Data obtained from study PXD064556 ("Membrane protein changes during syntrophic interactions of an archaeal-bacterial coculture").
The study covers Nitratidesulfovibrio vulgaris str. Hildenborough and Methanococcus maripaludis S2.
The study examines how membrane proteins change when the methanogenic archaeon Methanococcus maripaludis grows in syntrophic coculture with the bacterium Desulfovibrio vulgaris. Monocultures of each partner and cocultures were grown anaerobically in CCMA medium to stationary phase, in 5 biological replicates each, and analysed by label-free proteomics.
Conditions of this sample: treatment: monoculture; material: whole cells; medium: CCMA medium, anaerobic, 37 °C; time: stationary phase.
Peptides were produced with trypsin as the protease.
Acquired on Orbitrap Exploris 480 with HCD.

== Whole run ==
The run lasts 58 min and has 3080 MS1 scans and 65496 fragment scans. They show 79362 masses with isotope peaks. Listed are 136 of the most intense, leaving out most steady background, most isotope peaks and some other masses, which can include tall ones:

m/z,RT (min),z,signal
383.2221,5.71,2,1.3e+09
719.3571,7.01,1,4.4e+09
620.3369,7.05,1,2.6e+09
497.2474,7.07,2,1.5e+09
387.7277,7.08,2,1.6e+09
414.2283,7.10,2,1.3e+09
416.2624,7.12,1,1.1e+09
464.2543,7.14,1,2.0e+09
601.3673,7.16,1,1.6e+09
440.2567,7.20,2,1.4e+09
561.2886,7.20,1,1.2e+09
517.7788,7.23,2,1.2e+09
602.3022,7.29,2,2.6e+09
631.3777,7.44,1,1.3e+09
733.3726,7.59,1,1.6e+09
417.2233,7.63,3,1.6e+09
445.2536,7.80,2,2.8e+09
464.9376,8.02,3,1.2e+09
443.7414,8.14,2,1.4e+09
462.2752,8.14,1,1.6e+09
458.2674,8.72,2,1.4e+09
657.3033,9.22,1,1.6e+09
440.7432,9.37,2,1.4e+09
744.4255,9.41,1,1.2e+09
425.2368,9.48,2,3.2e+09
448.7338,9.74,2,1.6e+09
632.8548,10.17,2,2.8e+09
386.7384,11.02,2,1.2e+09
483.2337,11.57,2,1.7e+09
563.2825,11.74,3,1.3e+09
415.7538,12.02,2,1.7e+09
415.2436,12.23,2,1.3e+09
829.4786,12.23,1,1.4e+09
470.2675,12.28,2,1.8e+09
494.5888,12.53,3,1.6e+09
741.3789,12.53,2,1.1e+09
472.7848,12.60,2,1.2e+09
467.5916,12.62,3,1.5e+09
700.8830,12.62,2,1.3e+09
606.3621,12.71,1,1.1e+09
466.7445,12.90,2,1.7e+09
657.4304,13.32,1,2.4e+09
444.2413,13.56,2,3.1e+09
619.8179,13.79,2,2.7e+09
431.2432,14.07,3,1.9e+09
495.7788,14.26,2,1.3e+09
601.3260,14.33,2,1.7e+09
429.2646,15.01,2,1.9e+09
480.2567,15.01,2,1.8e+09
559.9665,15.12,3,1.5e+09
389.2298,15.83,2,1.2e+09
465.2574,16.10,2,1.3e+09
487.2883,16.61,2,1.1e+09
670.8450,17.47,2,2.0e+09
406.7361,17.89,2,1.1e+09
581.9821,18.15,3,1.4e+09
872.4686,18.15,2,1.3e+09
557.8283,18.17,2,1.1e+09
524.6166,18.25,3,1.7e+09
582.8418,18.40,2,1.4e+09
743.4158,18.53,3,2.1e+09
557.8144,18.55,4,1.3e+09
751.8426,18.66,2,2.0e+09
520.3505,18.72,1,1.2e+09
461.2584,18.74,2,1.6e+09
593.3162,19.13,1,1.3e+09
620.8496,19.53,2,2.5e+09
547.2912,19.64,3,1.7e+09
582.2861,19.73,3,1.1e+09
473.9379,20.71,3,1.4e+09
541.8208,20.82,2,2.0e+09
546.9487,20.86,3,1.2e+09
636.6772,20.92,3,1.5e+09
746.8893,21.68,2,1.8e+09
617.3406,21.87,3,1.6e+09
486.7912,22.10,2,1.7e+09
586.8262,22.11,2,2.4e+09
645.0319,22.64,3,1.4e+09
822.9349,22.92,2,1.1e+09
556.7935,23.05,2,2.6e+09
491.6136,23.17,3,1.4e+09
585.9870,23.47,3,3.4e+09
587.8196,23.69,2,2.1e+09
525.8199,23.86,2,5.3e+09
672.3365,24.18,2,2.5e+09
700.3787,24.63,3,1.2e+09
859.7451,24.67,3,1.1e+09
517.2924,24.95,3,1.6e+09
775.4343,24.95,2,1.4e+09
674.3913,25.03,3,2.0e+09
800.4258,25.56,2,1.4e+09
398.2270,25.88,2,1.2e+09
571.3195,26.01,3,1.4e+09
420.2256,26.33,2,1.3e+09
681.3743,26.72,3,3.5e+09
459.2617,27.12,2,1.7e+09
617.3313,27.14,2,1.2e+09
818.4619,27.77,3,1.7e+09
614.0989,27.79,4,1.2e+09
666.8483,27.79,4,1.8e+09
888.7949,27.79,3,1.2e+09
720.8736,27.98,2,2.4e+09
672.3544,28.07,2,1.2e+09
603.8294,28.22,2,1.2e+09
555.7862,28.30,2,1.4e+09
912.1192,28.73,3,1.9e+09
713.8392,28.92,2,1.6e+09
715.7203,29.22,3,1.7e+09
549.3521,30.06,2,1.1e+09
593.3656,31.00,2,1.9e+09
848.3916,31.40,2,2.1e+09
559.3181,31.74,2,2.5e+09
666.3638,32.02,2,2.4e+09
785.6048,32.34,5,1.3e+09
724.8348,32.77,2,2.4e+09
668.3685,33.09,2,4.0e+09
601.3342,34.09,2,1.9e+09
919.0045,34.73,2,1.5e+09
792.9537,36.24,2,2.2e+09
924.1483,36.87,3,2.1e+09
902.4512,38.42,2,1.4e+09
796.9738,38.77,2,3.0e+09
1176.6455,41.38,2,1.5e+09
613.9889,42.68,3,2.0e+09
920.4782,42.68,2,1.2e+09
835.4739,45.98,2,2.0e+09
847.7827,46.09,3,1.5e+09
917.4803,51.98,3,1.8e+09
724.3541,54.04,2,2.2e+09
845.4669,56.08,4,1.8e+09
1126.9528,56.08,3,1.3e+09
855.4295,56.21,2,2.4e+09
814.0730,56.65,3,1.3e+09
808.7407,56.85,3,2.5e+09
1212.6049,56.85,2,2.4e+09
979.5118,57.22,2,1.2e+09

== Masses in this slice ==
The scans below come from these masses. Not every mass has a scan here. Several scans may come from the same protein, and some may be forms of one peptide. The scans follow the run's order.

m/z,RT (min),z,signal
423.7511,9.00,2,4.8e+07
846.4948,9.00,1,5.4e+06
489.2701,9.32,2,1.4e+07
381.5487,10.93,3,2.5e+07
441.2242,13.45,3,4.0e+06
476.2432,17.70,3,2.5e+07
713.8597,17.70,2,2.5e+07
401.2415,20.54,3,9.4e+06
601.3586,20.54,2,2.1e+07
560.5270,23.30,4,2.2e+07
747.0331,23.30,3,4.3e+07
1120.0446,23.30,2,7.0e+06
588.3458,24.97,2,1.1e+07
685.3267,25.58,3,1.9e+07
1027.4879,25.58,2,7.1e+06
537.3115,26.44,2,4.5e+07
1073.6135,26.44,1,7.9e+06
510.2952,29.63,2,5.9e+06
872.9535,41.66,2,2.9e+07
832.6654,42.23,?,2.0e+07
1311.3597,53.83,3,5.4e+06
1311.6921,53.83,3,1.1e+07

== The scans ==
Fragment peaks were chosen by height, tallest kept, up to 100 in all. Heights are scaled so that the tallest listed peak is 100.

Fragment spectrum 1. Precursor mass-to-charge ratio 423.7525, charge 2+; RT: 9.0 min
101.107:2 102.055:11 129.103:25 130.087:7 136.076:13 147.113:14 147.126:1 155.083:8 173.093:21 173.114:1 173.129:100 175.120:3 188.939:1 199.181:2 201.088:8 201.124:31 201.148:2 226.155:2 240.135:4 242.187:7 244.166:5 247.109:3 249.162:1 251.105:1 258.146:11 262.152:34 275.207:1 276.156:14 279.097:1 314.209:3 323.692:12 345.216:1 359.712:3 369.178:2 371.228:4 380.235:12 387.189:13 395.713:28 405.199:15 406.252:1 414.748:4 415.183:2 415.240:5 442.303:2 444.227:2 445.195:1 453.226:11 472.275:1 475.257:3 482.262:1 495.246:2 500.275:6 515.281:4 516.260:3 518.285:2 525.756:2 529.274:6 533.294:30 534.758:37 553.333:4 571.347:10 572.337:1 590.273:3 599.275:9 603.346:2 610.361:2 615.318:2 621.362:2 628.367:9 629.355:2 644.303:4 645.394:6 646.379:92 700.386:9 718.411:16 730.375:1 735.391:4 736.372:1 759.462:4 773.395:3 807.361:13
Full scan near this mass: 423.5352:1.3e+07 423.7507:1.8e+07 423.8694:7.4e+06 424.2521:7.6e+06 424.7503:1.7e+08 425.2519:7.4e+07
Possible peptides: {"SLLKEEK": "very strong"}
Marked peaks: 101.107 -> immonium K, 102.055 -> immonium E, 129.103 -> y1-H2O, 130.087 -> y1-NH3, 147.113 -> y1, 173.129 -> a2, 201.124 -> b2, 242.187 -> internal LK, 258.146 -> y2-H2O, 276.156 -> y2, 314.209 -> b3, 323.692 -> y5++, 371.228 -> y6-H2O++, 380.235 -> y6++, 387.189 -> y3-H2O, 405.199 -> y3, 414.748 -> parent-H2O++, 415.240 -> parent-NH3++, 442.303 -> b4, 500.275 -> internal LKEE, 515.281 -> y4-H2O, 533.294 -> y4, 553.333 -> b5-H2O, 571.347 -> b5, 628.367 -> y5-H2O, 629.355 -> y5-NH3, 646.379 -> y5, 700.386 -> b6, 759.462 -> y6

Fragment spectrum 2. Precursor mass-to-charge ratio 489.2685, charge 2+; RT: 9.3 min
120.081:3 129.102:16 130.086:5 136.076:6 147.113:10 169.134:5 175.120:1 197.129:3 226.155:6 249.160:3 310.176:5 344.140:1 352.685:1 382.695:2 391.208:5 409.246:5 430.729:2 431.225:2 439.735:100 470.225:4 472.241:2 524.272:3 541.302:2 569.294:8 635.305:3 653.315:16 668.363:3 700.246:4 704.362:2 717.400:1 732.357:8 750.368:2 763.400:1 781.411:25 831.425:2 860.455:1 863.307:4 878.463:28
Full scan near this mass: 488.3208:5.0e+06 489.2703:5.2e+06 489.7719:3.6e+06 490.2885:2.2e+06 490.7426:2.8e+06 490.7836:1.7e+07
Possible peptides: {"VPKEDVYK": "very strong"}
Marked peaks: 129.102 -> y1-H2O, 130.086 -> y1-NH3, 136.076 -> immonium Y, 147.113 -> y1, 169.134 -> a2, 197.129 -> b2, 226.155 -> internal PK, 310.176 -> y2, 382.695 -> y6-NH3++, 391.208 -> y6++, 409.246 -> y3, 430.729 -> y7-H2O++, 431.225 -> y7-NH3++, 439.735 -> y7++, 470.225 -> internal PKED, 472.241 -> internal KEDV, 524.272 -> y4, 541.302 -> a5, 569.294 -> b5, 635.305 -> y5-H2O, 653.315 -> y5, 668.363 -> b6, 732.357 -> internal PKEDVY, 763.400 -> y6-H2O, 781.411 -> y6, 831.425 -> b7, 860.455 -> y7-H2O, 878.463 -> y7

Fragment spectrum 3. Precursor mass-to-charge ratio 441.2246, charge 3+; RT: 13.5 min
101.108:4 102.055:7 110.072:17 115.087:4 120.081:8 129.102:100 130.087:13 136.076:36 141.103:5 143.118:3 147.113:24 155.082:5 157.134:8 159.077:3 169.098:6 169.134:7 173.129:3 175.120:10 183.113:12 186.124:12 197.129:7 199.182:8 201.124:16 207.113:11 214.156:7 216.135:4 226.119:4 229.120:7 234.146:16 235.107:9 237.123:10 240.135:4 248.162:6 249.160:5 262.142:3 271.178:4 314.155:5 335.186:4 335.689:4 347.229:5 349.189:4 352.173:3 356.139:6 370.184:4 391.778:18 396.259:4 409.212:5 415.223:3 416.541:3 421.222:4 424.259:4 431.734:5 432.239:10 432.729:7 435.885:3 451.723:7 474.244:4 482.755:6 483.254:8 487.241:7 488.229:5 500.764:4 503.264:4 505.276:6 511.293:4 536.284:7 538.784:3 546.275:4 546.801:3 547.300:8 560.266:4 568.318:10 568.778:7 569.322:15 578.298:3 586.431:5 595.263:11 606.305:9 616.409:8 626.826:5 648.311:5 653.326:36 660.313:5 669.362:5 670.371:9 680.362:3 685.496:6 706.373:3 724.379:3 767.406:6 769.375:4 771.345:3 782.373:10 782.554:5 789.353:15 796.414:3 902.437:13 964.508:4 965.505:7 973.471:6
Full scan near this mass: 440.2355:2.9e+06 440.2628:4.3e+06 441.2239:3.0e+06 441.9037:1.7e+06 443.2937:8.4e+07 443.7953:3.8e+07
Possible peptides: {"GKYAIENHFDK": "very strong"}
Marked peaks: 101.108 -> immonium K, 102.055 -> immonium E, 110.072 -> immonium H, 120.081 -> immonium F, 129.102 -> y1-H2O, 130.087 -> y1-NH3, 136.076 -> immonium Y, 147.113 -> y1, 169.098 -> b2-NH3, 186.124 -> b2, 262.142 -> y2, 349.189 -> b3, 409.212 -> y3, 451.723 -> y7++, 487.241 -> y8++, 546.275 -> y4, 560.266 -> y9-NH3++, 568.778 -> y9++, 660.313 -> y5, 771.345 -> y6-H2O, 789.353 -> y6, 902.437 -> y7, 973.471 -> y8

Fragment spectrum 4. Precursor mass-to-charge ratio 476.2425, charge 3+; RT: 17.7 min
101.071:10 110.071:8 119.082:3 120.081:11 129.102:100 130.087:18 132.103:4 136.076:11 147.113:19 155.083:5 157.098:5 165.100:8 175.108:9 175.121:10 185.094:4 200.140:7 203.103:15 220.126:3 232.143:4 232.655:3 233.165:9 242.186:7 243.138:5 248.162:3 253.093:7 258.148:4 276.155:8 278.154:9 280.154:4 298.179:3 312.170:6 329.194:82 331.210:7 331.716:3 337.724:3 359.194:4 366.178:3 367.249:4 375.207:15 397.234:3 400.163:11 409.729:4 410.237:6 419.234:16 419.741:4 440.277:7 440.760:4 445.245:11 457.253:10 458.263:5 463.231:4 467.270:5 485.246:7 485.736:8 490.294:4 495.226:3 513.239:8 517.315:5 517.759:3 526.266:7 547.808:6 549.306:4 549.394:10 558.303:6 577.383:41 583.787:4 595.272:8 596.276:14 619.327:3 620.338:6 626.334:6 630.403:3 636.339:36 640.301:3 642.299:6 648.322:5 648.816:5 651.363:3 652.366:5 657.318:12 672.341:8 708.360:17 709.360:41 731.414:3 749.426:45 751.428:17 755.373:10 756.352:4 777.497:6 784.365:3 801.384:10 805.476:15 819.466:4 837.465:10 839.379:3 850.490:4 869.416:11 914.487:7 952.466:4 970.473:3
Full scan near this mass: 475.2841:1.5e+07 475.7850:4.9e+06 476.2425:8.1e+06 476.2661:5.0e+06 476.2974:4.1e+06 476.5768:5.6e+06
Possible peptides: {"IFDHLENTQPGR": "very strong"}
Marked peaks: 101.071 -> immonium Q, 110.071 -> immonium H, 120.081 -> immonium F, 165.100 -> y3++, 175.121 -> y1, 232.143 -> y2, 233.165 -> a2, 312.170 -> y3-NH3, 329.194 -> y3, 366.178 -> internal DHL, 400.163 -> internal FDH, 457.253 -> y4, 485.736 -> b8++, 495.226 -> b4-H2O, 513.239 -> b4, 517.759 -> y9-NH3++, 526.266 -> y9++, 558.303 -> y5, 583.787 -> y10++, 626.334 -> b5, 648.322 -> y11-H2O++, 657.318 -> y11++, 672.341 -> y6, 755.373 -> b6, 784.365 -> y7-NH3, 801.384 -> y7, 869.416 -> b7, 914.487 -> y8, 952.466 -> b8-H2O, 970.473 -> b8

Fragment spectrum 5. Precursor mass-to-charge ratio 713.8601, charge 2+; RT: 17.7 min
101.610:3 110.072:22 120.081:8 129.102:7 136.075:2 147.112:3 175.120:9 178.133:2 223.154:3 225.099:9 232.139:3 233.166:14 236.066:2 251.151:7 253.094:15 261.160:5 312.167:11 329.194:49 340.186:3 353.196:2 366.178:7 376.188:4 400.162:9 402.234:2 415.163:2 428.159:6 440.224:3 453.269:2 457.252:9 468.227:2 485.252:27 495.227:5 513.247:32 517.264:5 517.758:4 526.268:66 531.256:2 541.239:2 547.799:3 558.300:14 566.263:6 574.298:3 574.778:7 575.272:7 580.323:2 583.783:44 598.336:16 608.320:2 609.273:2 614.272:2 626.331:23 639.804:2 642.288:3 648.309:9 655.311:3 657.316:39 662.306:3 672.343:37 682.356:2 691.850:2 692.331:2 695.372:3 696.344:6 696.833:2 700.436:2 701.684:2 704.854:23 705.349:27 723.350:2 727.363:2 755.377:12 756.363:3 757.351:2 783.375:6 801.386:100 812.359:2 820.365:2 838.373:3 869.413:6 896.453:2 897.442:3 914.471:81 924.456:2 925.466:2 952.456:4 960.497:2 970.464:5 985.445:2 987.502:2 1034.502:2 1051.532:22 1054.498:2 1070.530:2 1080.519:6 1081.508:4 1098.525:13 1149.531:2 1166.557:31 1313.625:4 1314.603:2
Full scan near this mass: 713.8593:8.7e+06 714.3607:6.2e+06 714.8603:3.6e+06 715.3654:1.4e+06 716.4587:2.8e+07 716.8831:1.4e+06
Same neutral mass as scan 4, at another charge and at about the same time. Shared peaks include that scan's y4, y5, y6, y7, y8, y9++, y10++ and y11++.
Possible peptides: {"IFDHLENTQPGR": "very strong"}
Marked peaks: 110.072 -> immonium H, 120.081 -> immonium F, 175.120 -> y1, 223.154 -> internal HL-CO, 225.099 -> internal DH-CO, 232.139 -> y2, 233.166 -> a2, 251.151 -> internal HL, 253.094 -> internal DH, 261.160 -> b2, 312.167 -> y3-NH3, 329.194 -> y3, 366.178 -> internal DHL, 376.188 -> b3, 400.162 -> internal FDH, 440.224 -> y4-NH3, 457.252 -> y4, 485.252 -> a4, 513.247 -> b4, 517.264 -> y9-H2O++, 517.758 -> y9-NH3++, 526.268 -> y9++, 558.300 -> y5, 574.778 -> y10-H2O++, 575.272 -> y10-NH3++, 583.783 -> y10++, 598.336 -> a5, 608.320 -> b5-H2O, 626.331 -> b5, 648.309 -> y11-H2O++, 655.311 -> y6-NH3, 657.316 -> y11++, 672.343 -> y6, 704.854 -> parent-H2O++, 705.349 -> parent-NH3++, 755.377 -> b6, 783.375 -> y7-H2O, 801.386 -> y7, 869.413 -> b7, 896.453 -> y8-H2O, 897.442 -> y8-NH3, 914.471 -> y8, 952.456 -> b8-H2O, 970.464 -> b8, 1034.502 -> y9-NH3, 1051.532 -> y9, 1070.530 -> a9, 1080.519 -> b9-H2O, 1098.525 -> b9, 1149.531 -> y10-NH3, 1166.557 -> y10, 1313.625 -> y11

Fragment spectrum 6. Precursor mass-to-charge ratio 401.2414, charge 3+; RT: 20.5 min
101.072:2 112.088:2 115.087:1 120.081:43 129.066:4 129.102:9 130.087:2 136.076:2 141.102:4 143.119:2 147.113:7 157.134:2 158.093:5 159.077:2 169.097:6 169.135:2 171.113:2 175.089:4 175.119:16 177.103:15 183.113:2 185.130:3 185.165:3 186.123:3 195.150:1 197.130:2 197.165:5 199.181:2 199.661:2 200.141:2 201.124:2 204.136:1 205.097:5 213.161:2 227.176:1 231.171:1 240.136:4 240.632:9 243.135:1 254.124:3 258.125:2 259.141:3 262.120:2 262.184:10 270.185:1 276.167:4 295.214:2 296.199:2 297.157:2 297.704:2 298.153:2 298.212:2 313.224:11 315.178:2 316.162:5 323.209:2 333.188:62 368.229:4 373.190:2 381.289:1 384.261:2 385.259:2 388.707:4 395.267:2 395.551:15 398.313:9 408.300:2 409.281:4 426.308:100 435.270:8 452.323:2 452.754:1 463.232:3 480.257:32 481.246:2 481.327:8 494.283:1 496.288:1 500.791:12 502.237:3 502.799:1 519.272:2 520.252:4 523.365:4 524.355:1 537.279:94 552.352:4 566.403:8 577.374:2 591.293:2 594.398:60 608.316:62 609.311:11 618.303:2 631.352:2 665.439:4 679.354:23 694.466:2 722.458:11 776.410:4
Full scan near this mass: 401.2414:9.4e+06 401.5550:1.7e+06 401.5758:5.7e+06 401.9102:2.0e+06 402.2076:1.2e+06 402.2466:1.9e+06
Possible peptides: {"KAIIPAAGFGTR": "very strong"}
Marked peaks: 101.072 -> internal AG-CO, 112.088 -> immonium R-NH3, 120.081 -> immonium F, 129.066 -> internal AG, 141.102 -> internal PA-CO, 157.134 -> internal AI-CO, 158.093 -> y1-NH3, 159.077 -> internal GT, 169.097 -> internal PA, 175.119 -> y1, 177.103 -> internal GF-CO, 183.113 -> b2-NH3, 185.130 -> internal AI, 199.181 -> internal II-CO, 200.141 -> b2, 205.097 -> internal GF, 227.176 -> internal II, 240.136 -> internal PAA, 240.632 -> y4++, 259.141 -> y2-NH3, 262.120 -> internal GFG, 262.184 -> b5++, 276.167 -> y2, 295.214 -> b3-H2O, 296.199 -> b3-NH3, 297.157 -> internal PAAG, 297.704 -> b6++, 298.212 -> internal AII, 313.224 -> b3, 315.178 -> y3-H2O, 316.162 -> y3-NH3, 333.188 -> y3, 388.707 -> y8++, 395.267 -> internal AIIP, 398.313 -> a4, 408.300 -> b4-H2O, 409.281 -> b4-NH3, 426.308 -> b4, 435.270 -> b9++, 463.232 -> y4-NH3, 480.257 -> y4, 519.272 -> y5-H2O, 520.252 -> y5-NH3, 523.365 -> b5, 537.279 -> y5, 566.403 -> a6, 577.374 -> b6-NH3, 591.293 -> y6-NH3, 594.398 -> b6, 608.316 -> y6, 665.439 -> b7, 679.354 -> y7, 694.466 -> a8, 722.458 -> b8, 776.410 -> y8

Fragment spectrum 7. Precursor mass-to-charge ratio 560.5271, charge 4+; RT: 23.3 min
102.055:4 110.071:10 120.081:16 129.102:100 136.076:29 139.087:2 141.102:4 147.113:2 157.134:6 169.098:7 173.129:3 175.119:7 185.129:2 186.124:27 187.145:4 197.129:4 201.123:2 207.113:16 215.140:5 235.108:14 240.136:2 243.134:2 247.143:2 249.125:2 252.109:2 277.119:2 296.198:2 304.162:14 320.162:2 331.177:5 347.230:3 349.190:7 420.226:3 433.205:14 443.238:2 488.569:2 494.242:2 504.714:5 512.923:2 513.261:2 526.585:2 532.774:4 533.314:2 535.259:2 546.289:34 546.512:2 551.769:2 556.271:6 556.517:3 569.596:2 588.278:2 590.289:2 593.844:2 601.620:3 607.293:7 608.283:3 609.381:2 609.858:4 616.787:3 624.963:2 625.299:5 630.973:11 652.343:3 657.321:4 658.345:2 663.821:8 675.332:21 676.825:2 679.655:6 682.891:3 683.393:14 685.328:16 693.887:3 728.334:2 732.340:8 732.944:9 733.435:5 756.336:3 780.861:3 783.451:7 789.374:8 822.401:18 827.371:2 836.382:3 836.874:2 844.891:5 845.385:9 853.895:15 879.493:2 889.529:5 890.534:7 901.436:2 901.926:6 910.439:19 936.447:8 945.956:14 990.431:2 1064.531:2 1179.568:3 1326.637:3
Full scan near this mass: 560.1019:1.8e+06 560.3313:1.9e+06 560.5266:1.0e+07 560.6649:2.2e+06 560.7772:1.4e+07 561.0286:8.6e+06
Relative to scan 3, the neutral mass is about 917.43 Da heavier. Shared peaks include scan 3's b2 and b3. Shifted by that mass, divided by the ion's charge: scan 3's y1 to 1064.531 (y8 here), y2 to 1179.568 (y9 here), y3 to 1326.637 (y10 here), y7++ to 910.439 (y14++ here), y8++ to 945.956 (y15++ here).
Possible peptides: {"GKYAIENHFDKNFELEER": "very strong"}
Marked peaks: 102.055 -> immonium E, 110.071 -> immonium H, 120.081 -> immonium F, 136.076 -> immonium Y, 157.134 -> internal AI-CO, 169.098 -> b2-NH3, 175.119 -> y1, 185.129 -> internal AI, 186.124 -> b2, 207.113 -> internal YA-CO, 215.140 -> internal IE-CO, 235.108 -> internal YA, 243.134 -> internal IE, 249.125 -> internal FE-CO, 252.109 -> internal NH, 277.119 -> internal FE, 304.162 -> y2, 331.177 -> b3-H2O, 349.190 -> b3, 420.226 -> b4, 433.205 -> y3, 488.569 -> y11+++, 526.585 -> y12+++, 532.774 -> y8++, 533.314 -> b5, 546.289 -> y4, 556.271 -> parent-NH3++++, 556.517 -> parent-NH3++++ iso1, 569.596 -> y13+++, 588.278 -> b10++, 590.289 -> y9++, 607.293 -> y14+++, 630.973 -> y15+++, 657.321 -> y5-H2O, 663.821 -> y10++, 675.332 -> y5, 685.328 -> y16+++, 780.861 -> y12-NH3++, 789.374 -> y12++, 822.401 -> y6, 844.891 -> y13-H2O++, 845.385 -> y13-NH3++, 853.895 -> y13++, 901.436 -> y14-H2O++, 901.926 -> y14-NH3++, 910.439 -> y14++, 936.447 -> y7, 945.956 -> y15++, 1064.531 -> y8, 1179.568 -> y9, 1326.637 -> y10

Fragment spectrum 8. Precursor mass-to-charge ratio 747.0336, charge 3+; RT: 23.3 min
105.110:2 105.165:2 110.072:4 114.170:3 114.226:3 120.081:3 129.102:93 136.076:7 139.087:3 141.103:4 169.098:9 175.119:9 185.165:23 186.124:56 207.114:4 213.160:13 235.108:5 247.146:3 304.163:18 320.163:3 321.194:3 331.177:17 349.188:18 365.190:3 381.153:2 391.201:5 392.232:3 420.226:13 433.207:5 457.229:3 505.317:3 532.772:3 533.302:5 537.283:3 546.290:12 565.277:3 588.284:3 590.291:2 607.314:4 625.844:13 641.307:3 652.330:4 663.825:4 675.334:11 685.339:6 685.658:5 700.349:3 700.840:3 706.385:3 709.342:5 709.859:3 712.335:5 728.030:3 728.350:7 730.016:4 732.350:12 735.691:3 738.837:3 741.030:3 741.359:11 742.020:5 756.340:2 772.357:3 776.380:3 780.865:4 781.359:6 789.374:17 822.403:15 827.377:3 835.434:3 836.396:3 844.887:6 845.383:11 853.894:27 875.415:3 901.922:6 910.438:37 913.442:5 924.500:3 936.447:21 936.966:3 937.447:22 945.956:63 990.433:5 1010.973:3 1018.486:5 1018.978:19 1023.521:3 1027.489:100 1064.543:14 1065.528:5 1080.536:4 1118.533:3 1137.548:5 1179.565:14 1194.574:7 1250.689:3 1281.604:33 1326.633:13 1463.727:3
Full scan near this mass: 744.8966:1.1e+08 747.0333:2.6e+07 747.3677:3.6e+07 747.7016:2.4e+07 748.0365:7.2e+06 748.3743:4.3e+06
Same neutral mass as scan 7, at another charge and at about the same time. Shared peaks include scan 7's y9, y9++, y10, y10++, y12++, y13++, y14++ and y15++.
Possible peptides: {"GKYAIENHFDKNFELEER": "very strong"}
Marked peaks: 110.072 -> immonium H, 120.081 -> immonium F, 136.076 -> immonium Y, 169.098 -> b2-NH3, 175.119 -> y1, 186.124 -> b2, 207.114 -> internal YA-CO, 235.108 -> internal YA, 304.163 -> y2, 321.194 -> a3, 331.177 -> b3-H2O, 349.188 -> b3, 381.153 -> internal ENH, 391.201 -> internal FDK, 392.232 -> a4, 420.226 -> b4, 433.207 -> y3, 457.229 -> b8++, 505.317 -> a5, 532.772 -> y8++, 533.302 -> b5, 546.290 -> y4, 588.284 -> b10++, 590.291 -> y9++, 652.330 -> b11++, 663.825 -> y10++, 675.334 -> y5, 700.349 -> b12-H2O++, 700.840 -> b12-NH3++, 709.342 -> b12++, 728.030 -> y17+++, 732.350 -> y11++, 741.030 -> parent-H2O+++, 741.359 -> parent-NH3+++, 780.865 -> y12-NH3++, 789.374 -> y12++, 822.403 -> y6, 844.887 -> y13-H2O++, 845.383 -> y13-NH3++, 853.894 -> y13++, 901.922 -> y14-NH3++, 910.438 -> y14++, 936.447 -> y7, 937.447 -> y15-NH3++, 945.956 -> y15++, 1018.486 -> y16-H2O++, 1018.978 -> y16-NH3++, 1027.489 -> y16++, 1064.543 -> y8, 1179.565 -> y9, 1326.633 -> y10
Apparently also in the isolation window: IVSGGGSTEVELSMK, 2+, precursor 747.38. Ions: 213.160 -> b2, 607.314 -> y5, 706.385 -> y6, 1137.548 -> y11, 1194.574 -> y12, 1281.604 -> y13

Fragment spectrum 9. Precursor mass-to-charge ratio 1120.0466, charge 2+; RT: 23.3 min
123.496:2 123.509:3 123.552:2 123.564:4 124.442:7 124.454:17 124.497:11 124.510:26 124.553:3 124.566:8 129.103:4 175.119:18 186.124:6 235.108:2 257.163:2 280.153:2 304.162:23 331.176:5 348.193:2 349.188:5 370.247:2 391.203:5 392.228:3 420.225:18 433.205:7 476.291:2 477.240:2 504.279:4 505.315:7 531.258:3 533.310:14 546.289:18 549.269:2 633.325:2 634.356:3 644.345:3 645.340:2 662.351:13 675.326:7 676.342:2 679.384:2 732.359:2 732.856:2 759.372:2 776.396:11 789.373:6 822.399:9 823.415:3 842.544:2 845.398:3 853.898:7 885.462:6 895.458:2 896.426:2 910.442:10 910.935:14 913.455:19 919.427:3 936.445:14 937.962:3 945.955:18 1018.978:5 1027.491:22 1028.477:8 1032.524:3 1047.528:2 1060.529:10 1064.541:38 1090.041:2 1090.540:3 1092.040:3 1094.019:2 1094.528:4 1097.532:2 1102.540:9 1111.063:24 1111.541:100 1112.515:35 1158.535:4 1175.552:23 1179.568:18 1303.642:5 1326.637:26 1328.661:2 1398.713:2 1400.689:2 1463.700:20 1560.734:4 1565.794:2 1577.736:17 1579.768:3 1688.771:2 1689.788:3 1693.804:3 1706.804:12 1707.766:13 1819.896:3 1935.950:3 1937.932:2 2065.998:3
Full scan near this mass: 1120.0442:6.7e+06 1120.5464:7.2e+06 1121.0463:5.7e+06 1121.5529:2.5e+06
The same neutral mass as scan 8, at another charge and at about the same time. Recurring here: scan 8's y8, y9, y10, y12++, y13++, y14++, y15++ and y16++.
Possible peptides: {"GKYAIENHFDKNFELEER": "very strong"}
Marked peaks: 175.119 -> y1, 186.124 -> b2, 235.108 -> internal YA, 304.162 -> y2, 331.176 -> b3-H2O, 348.193 -> internal YAI, 349.188 -> b3, 392.228 -> a4, 420.225 -> b4, 433.205 -> y3, 476.291 -> internal KYAI, 505.315 -> a5, 533.310 -> b5, 546.289 -> y4, 634.356 -> a6, 644.345 -> b6-H2O, 662.351 -> b6, 759.372 -> b7-NH3, 776.396 -> b7, 789.373 -> y12++, 822.399 -> y6, 853.898 -> y13++, 885.462 -> a8, 896.426 -> b8-NH3, 910.442 -> y14++, 913.455 -> b8, 936.445 -> y7, 945.955 -> y15++, 1018.978 -> y16-NH3++, 1027.491 -> y16++, 1032.524 -> a9, 1060.529 -> b9, 1064.541 -> y8, 1111.541 -> parent-NH3++, 1158.535 -> b10-NH3, 1175.552 -> b10, 1179.568 -> y9, 1303.642 -> b11, 1326.637 -> y10, 1463.700 -> y11, 1577.736 -> y12, 1688.771 -> y13-H2O, 1689.788 -> y13-H2O iso1, 1693.804 -> b14

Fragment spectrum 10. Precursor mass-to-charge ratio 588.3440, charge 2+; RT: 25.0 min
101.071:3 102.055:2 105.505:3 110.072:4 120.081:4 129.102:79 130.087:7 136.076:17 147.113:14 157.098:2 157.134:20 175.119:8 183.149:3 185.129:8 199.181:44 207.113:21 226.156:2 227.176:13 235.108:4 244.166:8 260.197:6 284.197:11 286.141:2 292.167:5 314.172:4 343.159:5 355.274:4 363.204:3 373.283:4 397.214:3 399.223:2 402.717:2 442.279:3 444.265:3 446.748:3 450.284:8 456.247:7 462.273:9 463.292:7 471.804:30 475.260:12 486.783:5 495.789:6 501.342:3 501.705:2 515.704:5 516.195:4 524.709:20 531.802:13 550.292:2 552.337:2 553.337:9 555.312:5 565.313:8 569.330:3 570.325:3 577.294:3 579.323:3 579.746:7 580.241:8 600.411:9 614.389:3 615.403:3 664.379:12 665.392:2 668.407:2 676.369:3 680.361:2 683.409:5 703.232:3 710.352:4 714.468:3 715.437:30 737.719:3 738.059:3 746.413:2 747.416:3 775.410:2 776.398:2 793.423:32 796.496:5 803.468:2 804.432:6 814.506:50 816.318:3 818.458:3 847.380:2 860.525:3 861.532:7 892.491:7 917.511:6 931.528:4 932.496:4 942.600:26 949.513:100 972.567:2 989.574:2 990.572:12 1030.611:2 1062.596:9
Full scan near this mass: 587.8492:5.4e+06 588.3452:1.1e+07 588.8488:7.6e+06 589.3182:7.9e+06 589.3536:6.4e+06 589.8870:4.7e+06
Possible peptides: {"IIGVEVDFKR": "very strong"}
Marked peaks: 102.055 -> immonium E, 120.081 -> immonium F, 175.119 -> y1, 199.181 -> a2, 227.176 -> b2, 284.197 -> b3, 286.141 -> internal GVE, 397.214 -> y6++, 399.223 -> internal IGVE, 446.748 -> y7++, 450.284 -> y3, 475.260 -> y8++, 531.802 -> y9++, 565.313 -> y4, 664.379 -> y5, 775.410 -> y6-H2O, 776.398 -> y6-NH3, 793.423 -> y6, 892.491 -> y7, 949.513 -> y8, 1062.596 -> y9
Apparently also in the isolation window: AIEFVKELPK, 2+, precursor 587.35. Ions: 147.113 -> y1, 185.129 -> b2, 244.166 -> y2, 314.172 -> b3, 614.389 -> y5, 860.525 -> y7, 989.574 -> y8

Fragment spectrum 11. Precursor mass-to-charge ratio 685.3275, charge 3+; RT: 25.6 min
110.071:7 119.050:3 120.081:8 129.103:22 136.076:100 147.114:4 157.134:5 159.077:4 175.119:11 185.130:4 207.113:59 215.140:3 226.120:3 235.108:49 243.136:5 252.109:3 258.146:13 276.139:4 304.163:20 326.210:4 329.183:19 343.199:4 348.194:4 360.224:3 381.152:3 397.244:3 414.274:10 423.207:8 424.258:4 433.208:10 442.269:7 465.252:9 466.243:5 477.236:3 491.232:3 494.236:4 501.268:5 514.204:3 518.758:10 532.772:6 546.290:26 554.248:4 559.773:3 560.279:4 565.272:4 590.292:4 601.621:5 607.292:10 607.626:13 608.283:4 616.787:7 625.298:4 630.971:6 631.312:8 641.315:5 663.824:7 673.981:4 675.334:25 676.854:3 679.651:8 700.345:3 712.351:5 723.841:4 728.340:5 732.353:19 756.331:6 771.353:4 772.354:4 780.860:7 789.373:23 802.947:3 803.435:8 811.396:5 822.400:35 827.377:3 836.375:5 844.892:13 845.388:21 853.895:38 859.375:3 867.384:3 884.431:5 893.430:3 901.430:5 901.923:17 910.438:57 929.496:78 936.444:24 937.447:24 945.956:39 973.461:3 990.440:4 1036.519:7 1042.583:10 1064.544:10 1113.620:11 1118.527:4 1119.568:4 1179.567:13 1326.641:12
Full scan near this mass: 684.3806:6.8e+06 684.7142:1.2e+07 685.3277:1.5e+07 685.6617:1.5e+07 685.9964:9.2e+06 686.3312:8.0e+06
Against scan 9, this peptide measures about 185.12 Da lighter. Recurring here: that scan's y7, y8, y9, y10, y12++, y13++, y14++ and y15++. Moved by the same mass: scan 9's b4 to 235.108 (b2 here), b5 to 348.194 (b3 here), b6 to 477.236 (b4 here), b8 to 728.340 (b6 here), b10 to 990.440 (b8 here).
Possible peptides: {"YAIENHFDKNFELEER": "very strong"}
Marked peaks: 110.071 -> immonium H, 120.081 -> immonium F, 136.076 -> immonium Y, 157.134 -> internal AI-CO, 175.119 -> y1, 185.130 -> internal AI, 207.113 -> a2, 215.140 -> internal IE-CO, 235.108 -> b2, 243.136 -> internal IE, 252.109 -> internal NH, 304.163 -> y2, 348.194 -> b3, 381.152 -> internal ENH, 433.208 -> y3, 477.236 -> b4, 494.236 -> internal IENH, 514.204 -> internal NHFD, 532.772 -> y8++, 546.290 -> y4, 559.773 -> b9++, 560.279 -> b9++ iso1, 590.292 -> y9++, 607.292 -> y14+++, 607.626 -> y14+++ iso1, 608.283 -> b10-NH3++, 616.787 -> b10++, 630.971 -> y15+++, 663.824 -> y10++, 675.334 -> y5, 679.651 -> parent-NH3+++, 700.345 -> a6, 723.841 -> y11-NH3++, 728.340 -> b6, 732.353 -> y11++, 780.860 -> y12-NH3++, 789.373 -> y12++, 811.396 -> b13++, 822.400 -> y6, 844.892 -> y13-H2O++, 845.388 -> y13-NH3++, 853.895 -> y13++, 901.430 -> y14-H2O++, 901.923 -> y14-NH3++, 910.438 -> y14++, 936.444 -> y7, 937.447 -> y15-NH3++, 945.956 -> y15++, 990.440 -> b8, 1064.544 -> y8, 1118.527 -> b9, 1179.567 -> y9, 1326.641 -> y10
Apparently also in the isolation window: TGVALPEETIAAAK, 2+, precursor 685.88. Ions: 147.114 -> y1, 159.077 -> b2, 258.146 -> b3, 329.183 -> b4, 360.224 -> y4, 442.269 -> b5, 929.496 -> y9, 1042.583 -> y10, 1113.620 -> y11

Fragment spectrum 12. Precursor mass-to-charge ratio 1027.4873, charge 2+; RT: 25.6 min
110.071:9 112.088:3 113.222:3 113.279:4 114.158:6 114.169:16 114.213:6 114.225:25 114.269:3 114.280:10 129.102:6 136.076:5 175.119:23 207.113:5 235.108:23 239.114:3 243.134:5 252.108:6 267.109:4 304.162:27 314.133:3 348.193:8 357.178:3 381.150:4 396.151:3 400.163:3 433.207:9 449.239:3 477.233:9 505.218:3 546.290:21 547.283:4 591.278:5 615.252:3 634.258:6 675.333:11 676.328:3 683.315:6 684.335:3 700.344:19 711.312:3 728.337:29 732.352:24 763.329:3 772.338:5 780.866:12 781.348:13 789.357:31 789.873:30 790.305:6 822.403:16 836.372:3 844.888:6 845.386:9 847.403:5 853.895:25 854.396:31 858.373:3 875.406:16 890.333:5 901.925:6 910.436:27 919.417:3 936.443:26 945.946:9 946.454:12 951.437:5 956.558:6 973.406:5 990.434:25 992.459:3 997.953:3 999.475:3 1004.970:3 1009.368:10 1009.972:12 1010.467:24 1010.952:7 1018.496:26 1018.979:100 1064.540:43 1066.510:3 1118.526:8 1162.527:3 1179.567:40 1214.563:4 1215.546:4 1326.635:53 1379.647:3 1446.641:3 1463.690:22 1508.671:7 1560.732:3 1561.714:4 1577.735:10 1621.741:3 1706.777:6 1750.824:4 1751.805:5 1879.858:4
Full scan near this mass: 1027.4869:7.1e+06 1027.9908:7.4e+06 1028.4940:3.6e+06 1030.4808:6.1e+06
Same neutral mass as scan 11, in a different charge state and at about the same time. The peaks in common include that scan's y7, y8, y9, y10, y11++, y13++, y14++ and y15++.
Possible peptides: {"YAIENHFDKNFELEER": "very strong"}
Marked peaks: 110.071 -> immonium H, 112.088 -> immonium R-NH3, 136.076 -> immonium Y, 175.119 -> y1, 207.113 -> a2, 235.108 -> b2, 243.134 -> internal IE, 252.108 -> internal NH, 304.162 -> y2, 348.193 -> b3, 357.178 -> internal IEN, 381.150 -> internal ENH, 400.163 -> internal HFD, 433.207 -> y3, 449.239 -> a4, 477.233 -> b4, 546.290 -> y4, 591.278 -> b5, 675.333 -> y5, 700.344 -> a6, 711.312 -> b6-NH3, 728.337 -> b6, 732.352 -> y11++, 780.866 -> y12-NH3++, 822.403 -> y6, 844.888 -> y13-H2O++, 845.386 -> y13-NH3++, 853.895 -> y13++, 854.396 -> y13++ iso1, 858.373 -> b7-NH3, 875.406 -> b7, 901.925 -> y14-NH3++, 910.436 -> y14++, 919.417 -> y7-NH3, 936.443 -> y7, 945.946 -> y15++, 946.454 -> y15++ iso1, 973.406 -> b8-NH3, 990.434 -> b8, 1018.979 -> parent-NH3++, 1064.540 -> y8, 1118.526 -> b9, 1179.567 -> y9, 1214.563 -> b10-H2O, 1215.546 -> b10-NH3, 1326.635 -> y10, 1379.647 -> b11, 1463.690 -> y11, 1508.671 -> b12, 1577.735 -> y12, 1706.777 -> y13, 1750.824 -> b14, 1879.858 -> b15

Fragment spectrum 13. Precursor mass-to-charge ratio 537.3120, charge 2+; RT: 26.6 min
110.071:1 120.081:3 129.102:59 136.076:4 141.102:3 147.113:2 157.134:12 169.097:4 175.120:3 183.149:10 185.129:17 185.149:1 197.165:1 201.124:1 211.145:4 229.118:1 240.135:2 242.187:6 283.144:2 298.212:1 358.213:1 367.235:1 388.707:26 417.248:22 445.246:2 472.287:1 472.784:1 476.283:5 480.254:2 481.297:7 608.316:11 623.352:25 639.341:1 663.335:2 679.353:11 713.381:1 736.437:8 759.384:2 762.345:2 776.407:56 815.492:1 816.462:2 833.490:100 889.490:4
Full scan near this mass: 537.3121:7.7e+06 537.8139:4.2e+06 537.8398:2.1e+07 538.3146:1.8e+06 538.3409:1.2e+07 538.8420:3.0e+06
Against scan 6, this peptide measures about 128.09 Da lighter. Shared peaks include that scan's y1, y4, y6, y7, y8 and y8++. Shifted by that mass: scan 6's b3 to 185.129 (b2 here), b4 to 298.212 (b3 here).
Possible peptides: {"AIIPAAGFGTR": "very strong"}
Marked peaks: 120.081 -> immonium F, 157.134 -> a2, 175.120 -> y1, 185.129 -> b2, 240.135 -> internal PAA, 298.212 -> b3, 388.707 -> y8++, 445.246 -> y9++, 480.254 -> y4, 608.316 -> y6, 679.353 -> y7, 759.384 -> y8-NH3, 776.407 -> y8, 889.490 -> y9

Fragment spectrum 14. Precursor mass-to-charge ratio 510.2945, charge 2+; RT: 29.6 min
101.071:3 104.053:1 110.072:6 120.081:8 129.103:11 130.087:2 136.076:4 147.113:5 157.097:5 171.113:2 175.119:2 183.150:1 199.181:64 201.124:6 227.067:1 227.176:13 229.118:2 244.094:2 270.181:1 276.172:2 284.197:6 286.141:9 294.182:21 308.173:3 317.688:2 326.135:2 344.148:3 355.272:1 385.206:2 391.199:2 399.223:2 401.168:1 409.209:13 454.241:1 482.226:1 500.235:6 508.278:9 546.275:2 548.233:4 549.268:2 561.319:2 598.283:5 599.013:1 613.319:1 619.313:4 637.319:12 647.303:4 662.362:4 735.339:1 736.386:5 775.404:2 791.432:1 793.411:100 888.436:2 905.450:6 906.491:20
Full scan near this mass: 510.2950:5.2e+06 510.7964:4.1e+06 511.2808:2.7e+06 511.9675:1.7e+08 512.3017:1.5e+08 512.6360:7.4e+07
Against scan 10, this peptide measures about 156.10 Da lighter. Shared peaks include scan 10's b2 and b3. Shifted by that mass: scan 10's y3 to 294.182 (y2 here), y4 to 409.209 (y3 here), y5 to 508.278 (y4 here), y6 to 637.319 (y5 here), y7 to 736.386 (y6 here).
Possible peptides: {"IIGVEVDFK": "very strong"}
Marked peaks: 120.081 -> immonium F, 129.103 -> y1-H2O, 130.087 -> y1-NH3, 147.113 -> y1, 157.097 -> internal GV, 171.113 -> internal IG, 199.181 -> a2, 201.124 -> internal VE-CO, 227.176 -> b2, 229.118 -> internal VE, 270.181 -> internal IGV, 276.172 -> y2-H2O, 284.197 -> b3, 286.141 -> internal GVE, 294.182 -> y2, 326.135 -> internal EVD-H2O, 344.148 -> internal EVD, 385.206 -> internal GVEV, 391.199 -> y3-H2O, 399.223 -> internal IGVE, 409.209 -> y3, 508.278 -> y4, 619.313 -> y5-H2O, 637.319 -> y5, 736.386 -> y6, 775.404 -> y7-H2O, 793.411 -> y7, 906.491 -> y8

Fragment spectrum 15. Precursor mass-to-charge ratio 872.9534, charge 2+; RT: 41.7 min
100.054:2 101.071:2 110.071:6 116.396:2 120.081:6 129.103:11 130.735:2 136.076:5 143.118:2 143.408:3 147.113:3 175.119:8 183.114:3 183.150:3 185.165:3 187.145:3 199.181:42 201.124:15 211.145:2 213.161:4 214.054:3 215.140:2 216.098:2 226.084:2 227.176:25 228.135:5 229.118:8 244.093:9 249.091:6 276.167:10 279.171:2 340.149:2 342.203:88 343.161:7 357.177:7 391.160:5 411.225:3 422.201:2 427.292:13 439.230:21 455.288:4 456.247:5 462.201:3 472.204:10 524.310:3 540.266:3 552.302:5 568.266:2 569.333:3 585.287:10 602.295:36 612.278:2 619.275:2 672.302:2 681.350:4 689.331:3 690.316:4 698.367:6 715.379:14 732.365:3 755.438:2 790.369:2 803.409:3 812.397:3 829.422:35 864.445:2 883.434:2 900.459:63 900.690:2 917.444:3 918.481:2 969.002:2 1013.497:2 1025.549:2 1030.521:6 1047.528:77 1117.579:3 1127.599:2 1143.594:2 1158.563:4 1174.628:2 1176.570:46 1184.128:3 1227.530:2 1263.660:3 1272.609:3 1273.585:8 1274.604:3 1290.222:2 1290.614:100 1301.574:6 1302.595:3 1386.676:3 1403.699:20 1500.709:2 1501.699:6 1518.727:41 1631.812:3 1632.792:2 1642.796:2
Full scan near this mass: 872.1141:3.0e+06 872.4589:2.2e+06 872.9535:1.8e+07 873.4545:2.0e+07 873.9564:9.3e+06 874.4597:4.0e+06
Possible peptides: {"ILDINEFANIYYTR": "very strong"}
Marked peaks: 120.081 -> immonium F, 136.076 -> immonium Y, 175.119 -> y1, 199.181 -> a2, 201.124 -> internal LD-CO, 216.098 -> internal NE-CO, 226.084 -> internal NE-H2O, 227.176 -> b2, 228.135 -> internal IN, 229.118 -> internal LD, 244.093 -> internal NE, 276.167 -> y2, 342.203 -> b3, 343.161 -> internal DIN, 357.177 -> internal INE, 391.160 -> internal NEF, 422.201 -> y3-NH3, 427.292 -> a4, 439.230 -> y3, 455.288 -> b4, 456.247 -> internal LDIN, 462.201 -> internal NEFA, 472.204 -> internal DINE, 552.302 -> b5-NH3, 569.333 -> b5, 602.295 -> y4, 681.350 -> b6-NH3, 698.367 -> b6, 715.379 -> y5, 812.397 -> y6-NH3, 829.422 -> y6, 864.445 -> parent-NH3++, 883.434 -> y7-NH3, 900.459 -> y7, 1013.497 -> b9-NH3, 1030.521 -> b9, 1047.528 -> y8, 1158.563 -> y9-H2O, 1176.570 -> y9, 1272.609 -> y10-H2O, 1273.585 -> y10-NH3, 1290.614 -> y10, 1386.676 -> y11-NH3, 1403.699 -> y11, 1500.709 -> y12-H2O, 1501.699 -> y12-NH3, 1518.727 -> y12, 1631.812 -> y13

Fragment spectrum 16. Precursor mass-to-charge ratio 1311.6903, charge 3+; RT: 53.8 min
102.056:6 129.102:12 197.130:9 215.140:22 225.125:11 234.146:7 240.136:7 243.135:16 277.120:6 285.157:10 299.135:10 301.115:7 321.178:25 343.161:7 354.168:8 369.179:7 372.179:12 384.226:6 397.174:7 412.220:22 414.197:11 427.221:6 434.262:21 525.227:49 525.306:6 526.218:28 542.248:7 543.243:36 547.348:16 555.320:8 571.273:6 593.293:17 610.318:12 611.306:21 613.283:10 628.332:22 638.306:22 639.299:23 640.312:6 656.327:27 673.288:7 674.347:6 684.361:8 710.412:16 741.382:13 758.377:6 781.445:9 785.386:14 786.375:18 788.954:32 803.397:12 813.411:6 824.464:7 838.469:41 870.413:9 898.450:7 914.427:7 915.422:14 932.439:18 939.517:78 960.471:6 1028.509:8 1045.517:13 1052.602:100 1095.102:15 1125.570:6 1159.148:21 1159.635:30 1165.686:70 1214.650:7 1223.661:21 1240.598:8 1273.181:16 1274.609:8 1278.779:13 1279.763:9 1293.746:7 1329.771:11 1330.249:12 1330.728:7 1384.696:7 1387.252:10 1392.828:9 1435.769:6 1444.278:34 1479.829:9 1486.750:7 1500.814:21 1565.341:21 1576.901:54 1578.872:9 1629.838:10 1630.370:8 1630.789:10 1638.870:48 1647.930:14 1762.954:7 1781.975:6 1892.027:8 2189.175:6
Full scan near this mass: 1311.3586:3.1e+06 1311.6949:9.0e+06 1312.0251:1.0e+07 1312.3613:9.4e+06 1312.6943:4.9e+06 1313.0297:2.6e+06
Possible peptides: {"ELENGIFEINDLVEKPTVEDAPSNLIITGAYLLSSK with an M+1 precursor": "strong"}
Marked peaks: 102.056 -> a1, 129.102 -> y1-H2O, 215.140 -> a2, 225.125 -> b2-H2O, 234.146 -> y2, 243.135 -> b2, 277.120 -> internal FE, 285.157 -> internal NGI, 299.135 -> internal PSN, 301.115 -> internal ENG, 321.178 -> y3, 343.161 -> internal IND, 354.168 -> b3-H2O, 372.179 -> b3, 412.220 -> internal PSNL, 414.197 -> internal LENG, 427.221 -> internal PTVE, 434.262 -> y4, 525.227 -> b5-H2O, 525.306 -> internal PSNLI, 526.218 -> b5-NH3, 542.248 -> internal PTVED, 543.243 -> b5, 547.348 -> y5, 613.283 -> internal PTVEDA, 628.332 -> a6, 639.299 -> b6-NH3, 656.327 -> b6, 710.412 -> y6, 781.445 -> y7, 785.386 -> b7-H2O, 786.375 -> b7-NH3, 788.954 -> y15++, 803.397 -> b7, 824.464 -> y16++, 838.469 -> y8, 914.427 -> b8-H2O, 932.439 -> b8, 939.517 -> y9, 1045.517 -> b9, 1052.602 -> y10, 1095.102 -> y21++, 1159.148 -> y22++, 1165.686 -> y11, 1214.650 -> y23-H2O++, 1223.661 -> y23++, 1278.779 -> y12, 1387.252 -> y26++, 1435.769 -> y27-NH3++, 1444.278 -> y27++, 1486.750 -> b13, 1500.814 -> y28++, 1565.341 -> y29++, 1576.901 -> y15, 1630.370 -> y30-NH3++, 1638.870 -> y30++, 1647.930 -> y16, 1762.954 -> y17, 2189.175 -> y21

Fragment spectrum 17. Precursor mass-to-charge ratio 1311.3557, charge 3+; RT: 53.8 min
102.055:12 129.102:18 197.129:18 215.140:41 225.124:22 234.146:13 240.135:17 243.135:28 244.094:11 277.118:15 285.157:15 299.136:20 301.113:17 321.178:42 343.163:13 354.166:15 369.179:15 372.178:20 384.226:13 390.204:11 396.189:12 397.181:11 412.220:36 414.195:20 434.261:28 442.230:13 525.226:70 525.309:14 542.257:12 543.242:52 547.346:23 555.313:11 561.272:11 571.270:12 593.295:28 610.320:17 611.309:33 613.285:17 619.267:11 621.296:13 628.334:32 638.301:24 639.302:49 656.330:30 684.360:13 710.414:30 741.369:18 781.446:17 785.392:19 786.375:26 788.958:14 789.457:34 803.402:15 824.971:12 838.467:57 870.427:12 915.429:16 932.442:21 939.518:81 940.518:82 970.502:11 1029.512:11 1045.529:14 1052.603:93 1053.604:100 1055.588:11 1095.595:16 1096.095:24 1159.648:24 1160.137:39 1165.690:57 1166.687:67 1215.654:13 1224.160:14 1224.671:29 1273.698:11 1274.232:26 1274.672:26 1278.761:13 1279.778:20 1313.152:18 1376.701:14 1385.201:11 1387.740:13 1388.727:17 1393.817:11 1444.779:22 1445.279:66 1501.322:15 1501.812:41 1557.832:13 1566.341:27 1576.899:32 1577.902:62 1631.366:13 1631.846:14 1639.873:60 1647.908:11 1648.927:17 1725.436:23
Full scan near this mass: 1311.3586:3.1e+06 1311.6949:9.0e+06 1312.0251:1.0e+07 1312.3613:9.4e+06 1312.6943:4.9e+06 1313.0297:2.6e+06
Possible peptides: {"ELENGIFEINDLVEKPTVEDAPSNLIITGAYLLSSK": "very strong"}
Marked peaks: 102.055 -> a1, 129.102 -> y1-H2O, 215.140 -> a2, 225.124 -> b2-H2O, 234.146 -> y2, 243.135 -> b2, 285.157 -> internal NGI, 299.136 -> internal PSN, 301.113 -> internal ENG, 321.178 -> y3, 343.163 -> internal IND, 354.166 -> b3-H2O, 372.178 -> b3, 390.204 -> internal IFE, 412.220 -> internal PSNL, 434.261 -> y4, 442.230 -> internal NDLV, 525.226 -> b5-H2O, 525.309 -> internal PSNLI, 543.242 -> b5, 547.346 -> y5, 613.285 -> internal PTVEDA, 628.334 -> a6, 639.302 -> b6-NH3, 656.330 -> b6, 710.414 -> y6, 781.446 -> y7, 785.392 -> b7-H2O, 786.375 -> b7-NH3, 788.958 -> y15++, 803.402 -> b7, 838.467 -> y8, 932.442 -> b8, 939.518 -> y9, 940.518 -> y9 iso1, 1045.529 -> b9, 1052.603 -> y10, 1053.604 -> y10 iso1, 1165.690 -> y11, 1166.687 -> y11 iso1, 1278.761 -> y12, 1576.899 -> y15, 1647.908 -> y16

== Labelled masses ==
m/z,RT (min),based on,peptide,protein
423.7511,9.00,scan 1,SLLKEEK,UTP--glucose-1-phosphate uridylyltransferase (Q6LYA0)
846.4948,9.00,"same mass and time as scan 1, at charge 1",SLLKEEK,UTP--glucose-1-phosphate uridylyltransferase (Q6LYA0)
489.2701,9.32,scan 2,VPKEDVYK,UTP--glucose-1-phosphate uridylyltransferase (Q6LYA0)
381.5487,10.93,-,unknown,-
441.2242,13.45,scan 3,GKYAIENHFDK,UTP--glucose-1-phosphate uridylyltransferase (Q6LYA0)
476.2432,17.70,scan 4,IFDHLENTQPGR,UTP--glucose-1-phosphate uridylyltransferase (Q6LYA0)
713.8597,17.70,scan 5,IFDHLENTQPGR,UTP--glucose-1-phosphate uridylyltransferase (Q6LYA0)
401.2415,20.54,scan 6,KAIIPAAGFGTR,UTP--glucose-1-phosphate uridylyltransferase (Q6LYA0)
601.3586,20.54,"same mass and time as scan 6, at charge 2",KAIIPAAGFGTR,UTP--glucose-1-phosphate uridylyltransferase (Q6LYA0)
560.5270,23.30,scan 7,GKYAIENHFDKNFELEER,UTP--glucose-1-phosphate uridylyltransferase (Q6LYA0)
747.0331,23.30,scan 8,GKYAIENHFDKNFELEER,UTP--glucose-1-phosphate uridylyltransferase (Q6LYA0)
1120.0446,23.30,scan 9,GKYAIENHFDKNFELEER,UTP--glucose-1-phosphate uridylyltransferase (Q6LYA0)
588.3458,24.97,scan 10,IIGVEVDFKR,UTP--glucose-1-phosphate uridylyltransferase (Q6LYA0)
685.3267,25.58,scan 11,YAIENHFDKNFELEER,UTP--glucose-1-phosphate uridylyltransferase (Q6LYA0)
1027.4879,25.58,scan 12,YAIENHFDKNFELEER,UTP--glucose-1-phosphate uridylyltransferase (Q6LYA0)
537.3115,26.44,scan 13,AIIPAAGFGTR,UTP--glucose-1-phosphate uridylyltransferase (Q6LYA0)
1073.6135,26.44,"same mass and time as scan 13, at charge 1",AIIPAAGFGTR,UTP--glucose-1-phosphate uridylyltransferase (Q6LYA0)
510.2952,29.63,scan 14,IIGVEVDFK,UTP--glucose-1-phosphate uridylyltransferase (Q6LYA0)
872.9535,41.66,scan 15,ILDINEFANIYYTR,UTP--glucose-1-phosphate uridylyltransferase (Q6LYA0)
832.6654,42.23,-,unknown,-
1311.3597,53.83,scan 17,ELENGIFEINDLVEKPTVEDAPSNLIITGAYLLSSK,UTP--glucose-1-phosphate uridylyltransferase (Q6LYA0)
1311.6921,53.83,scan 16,ELENGIFEINDLVEKPTVEDAPSNLIITGAYLLSSK with an M+1 precursor,UTP--glucose-1-phosphate uridylyltransferase (Q6LYA0)

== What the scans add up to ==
- Scans 1, 2, 3, 4, 5, 6, 7, 8, 9, 10, 11, 12, 13, 14, 15, 16 and 17: 12 peptides of UTP--glucose-1-phosphate uridylyltransferase (MMP1091, Q6LYA0). These scans cover residues 4-15, 58-75, 88-101, 158-165, 173-220 and 232-248 of its 282 residues.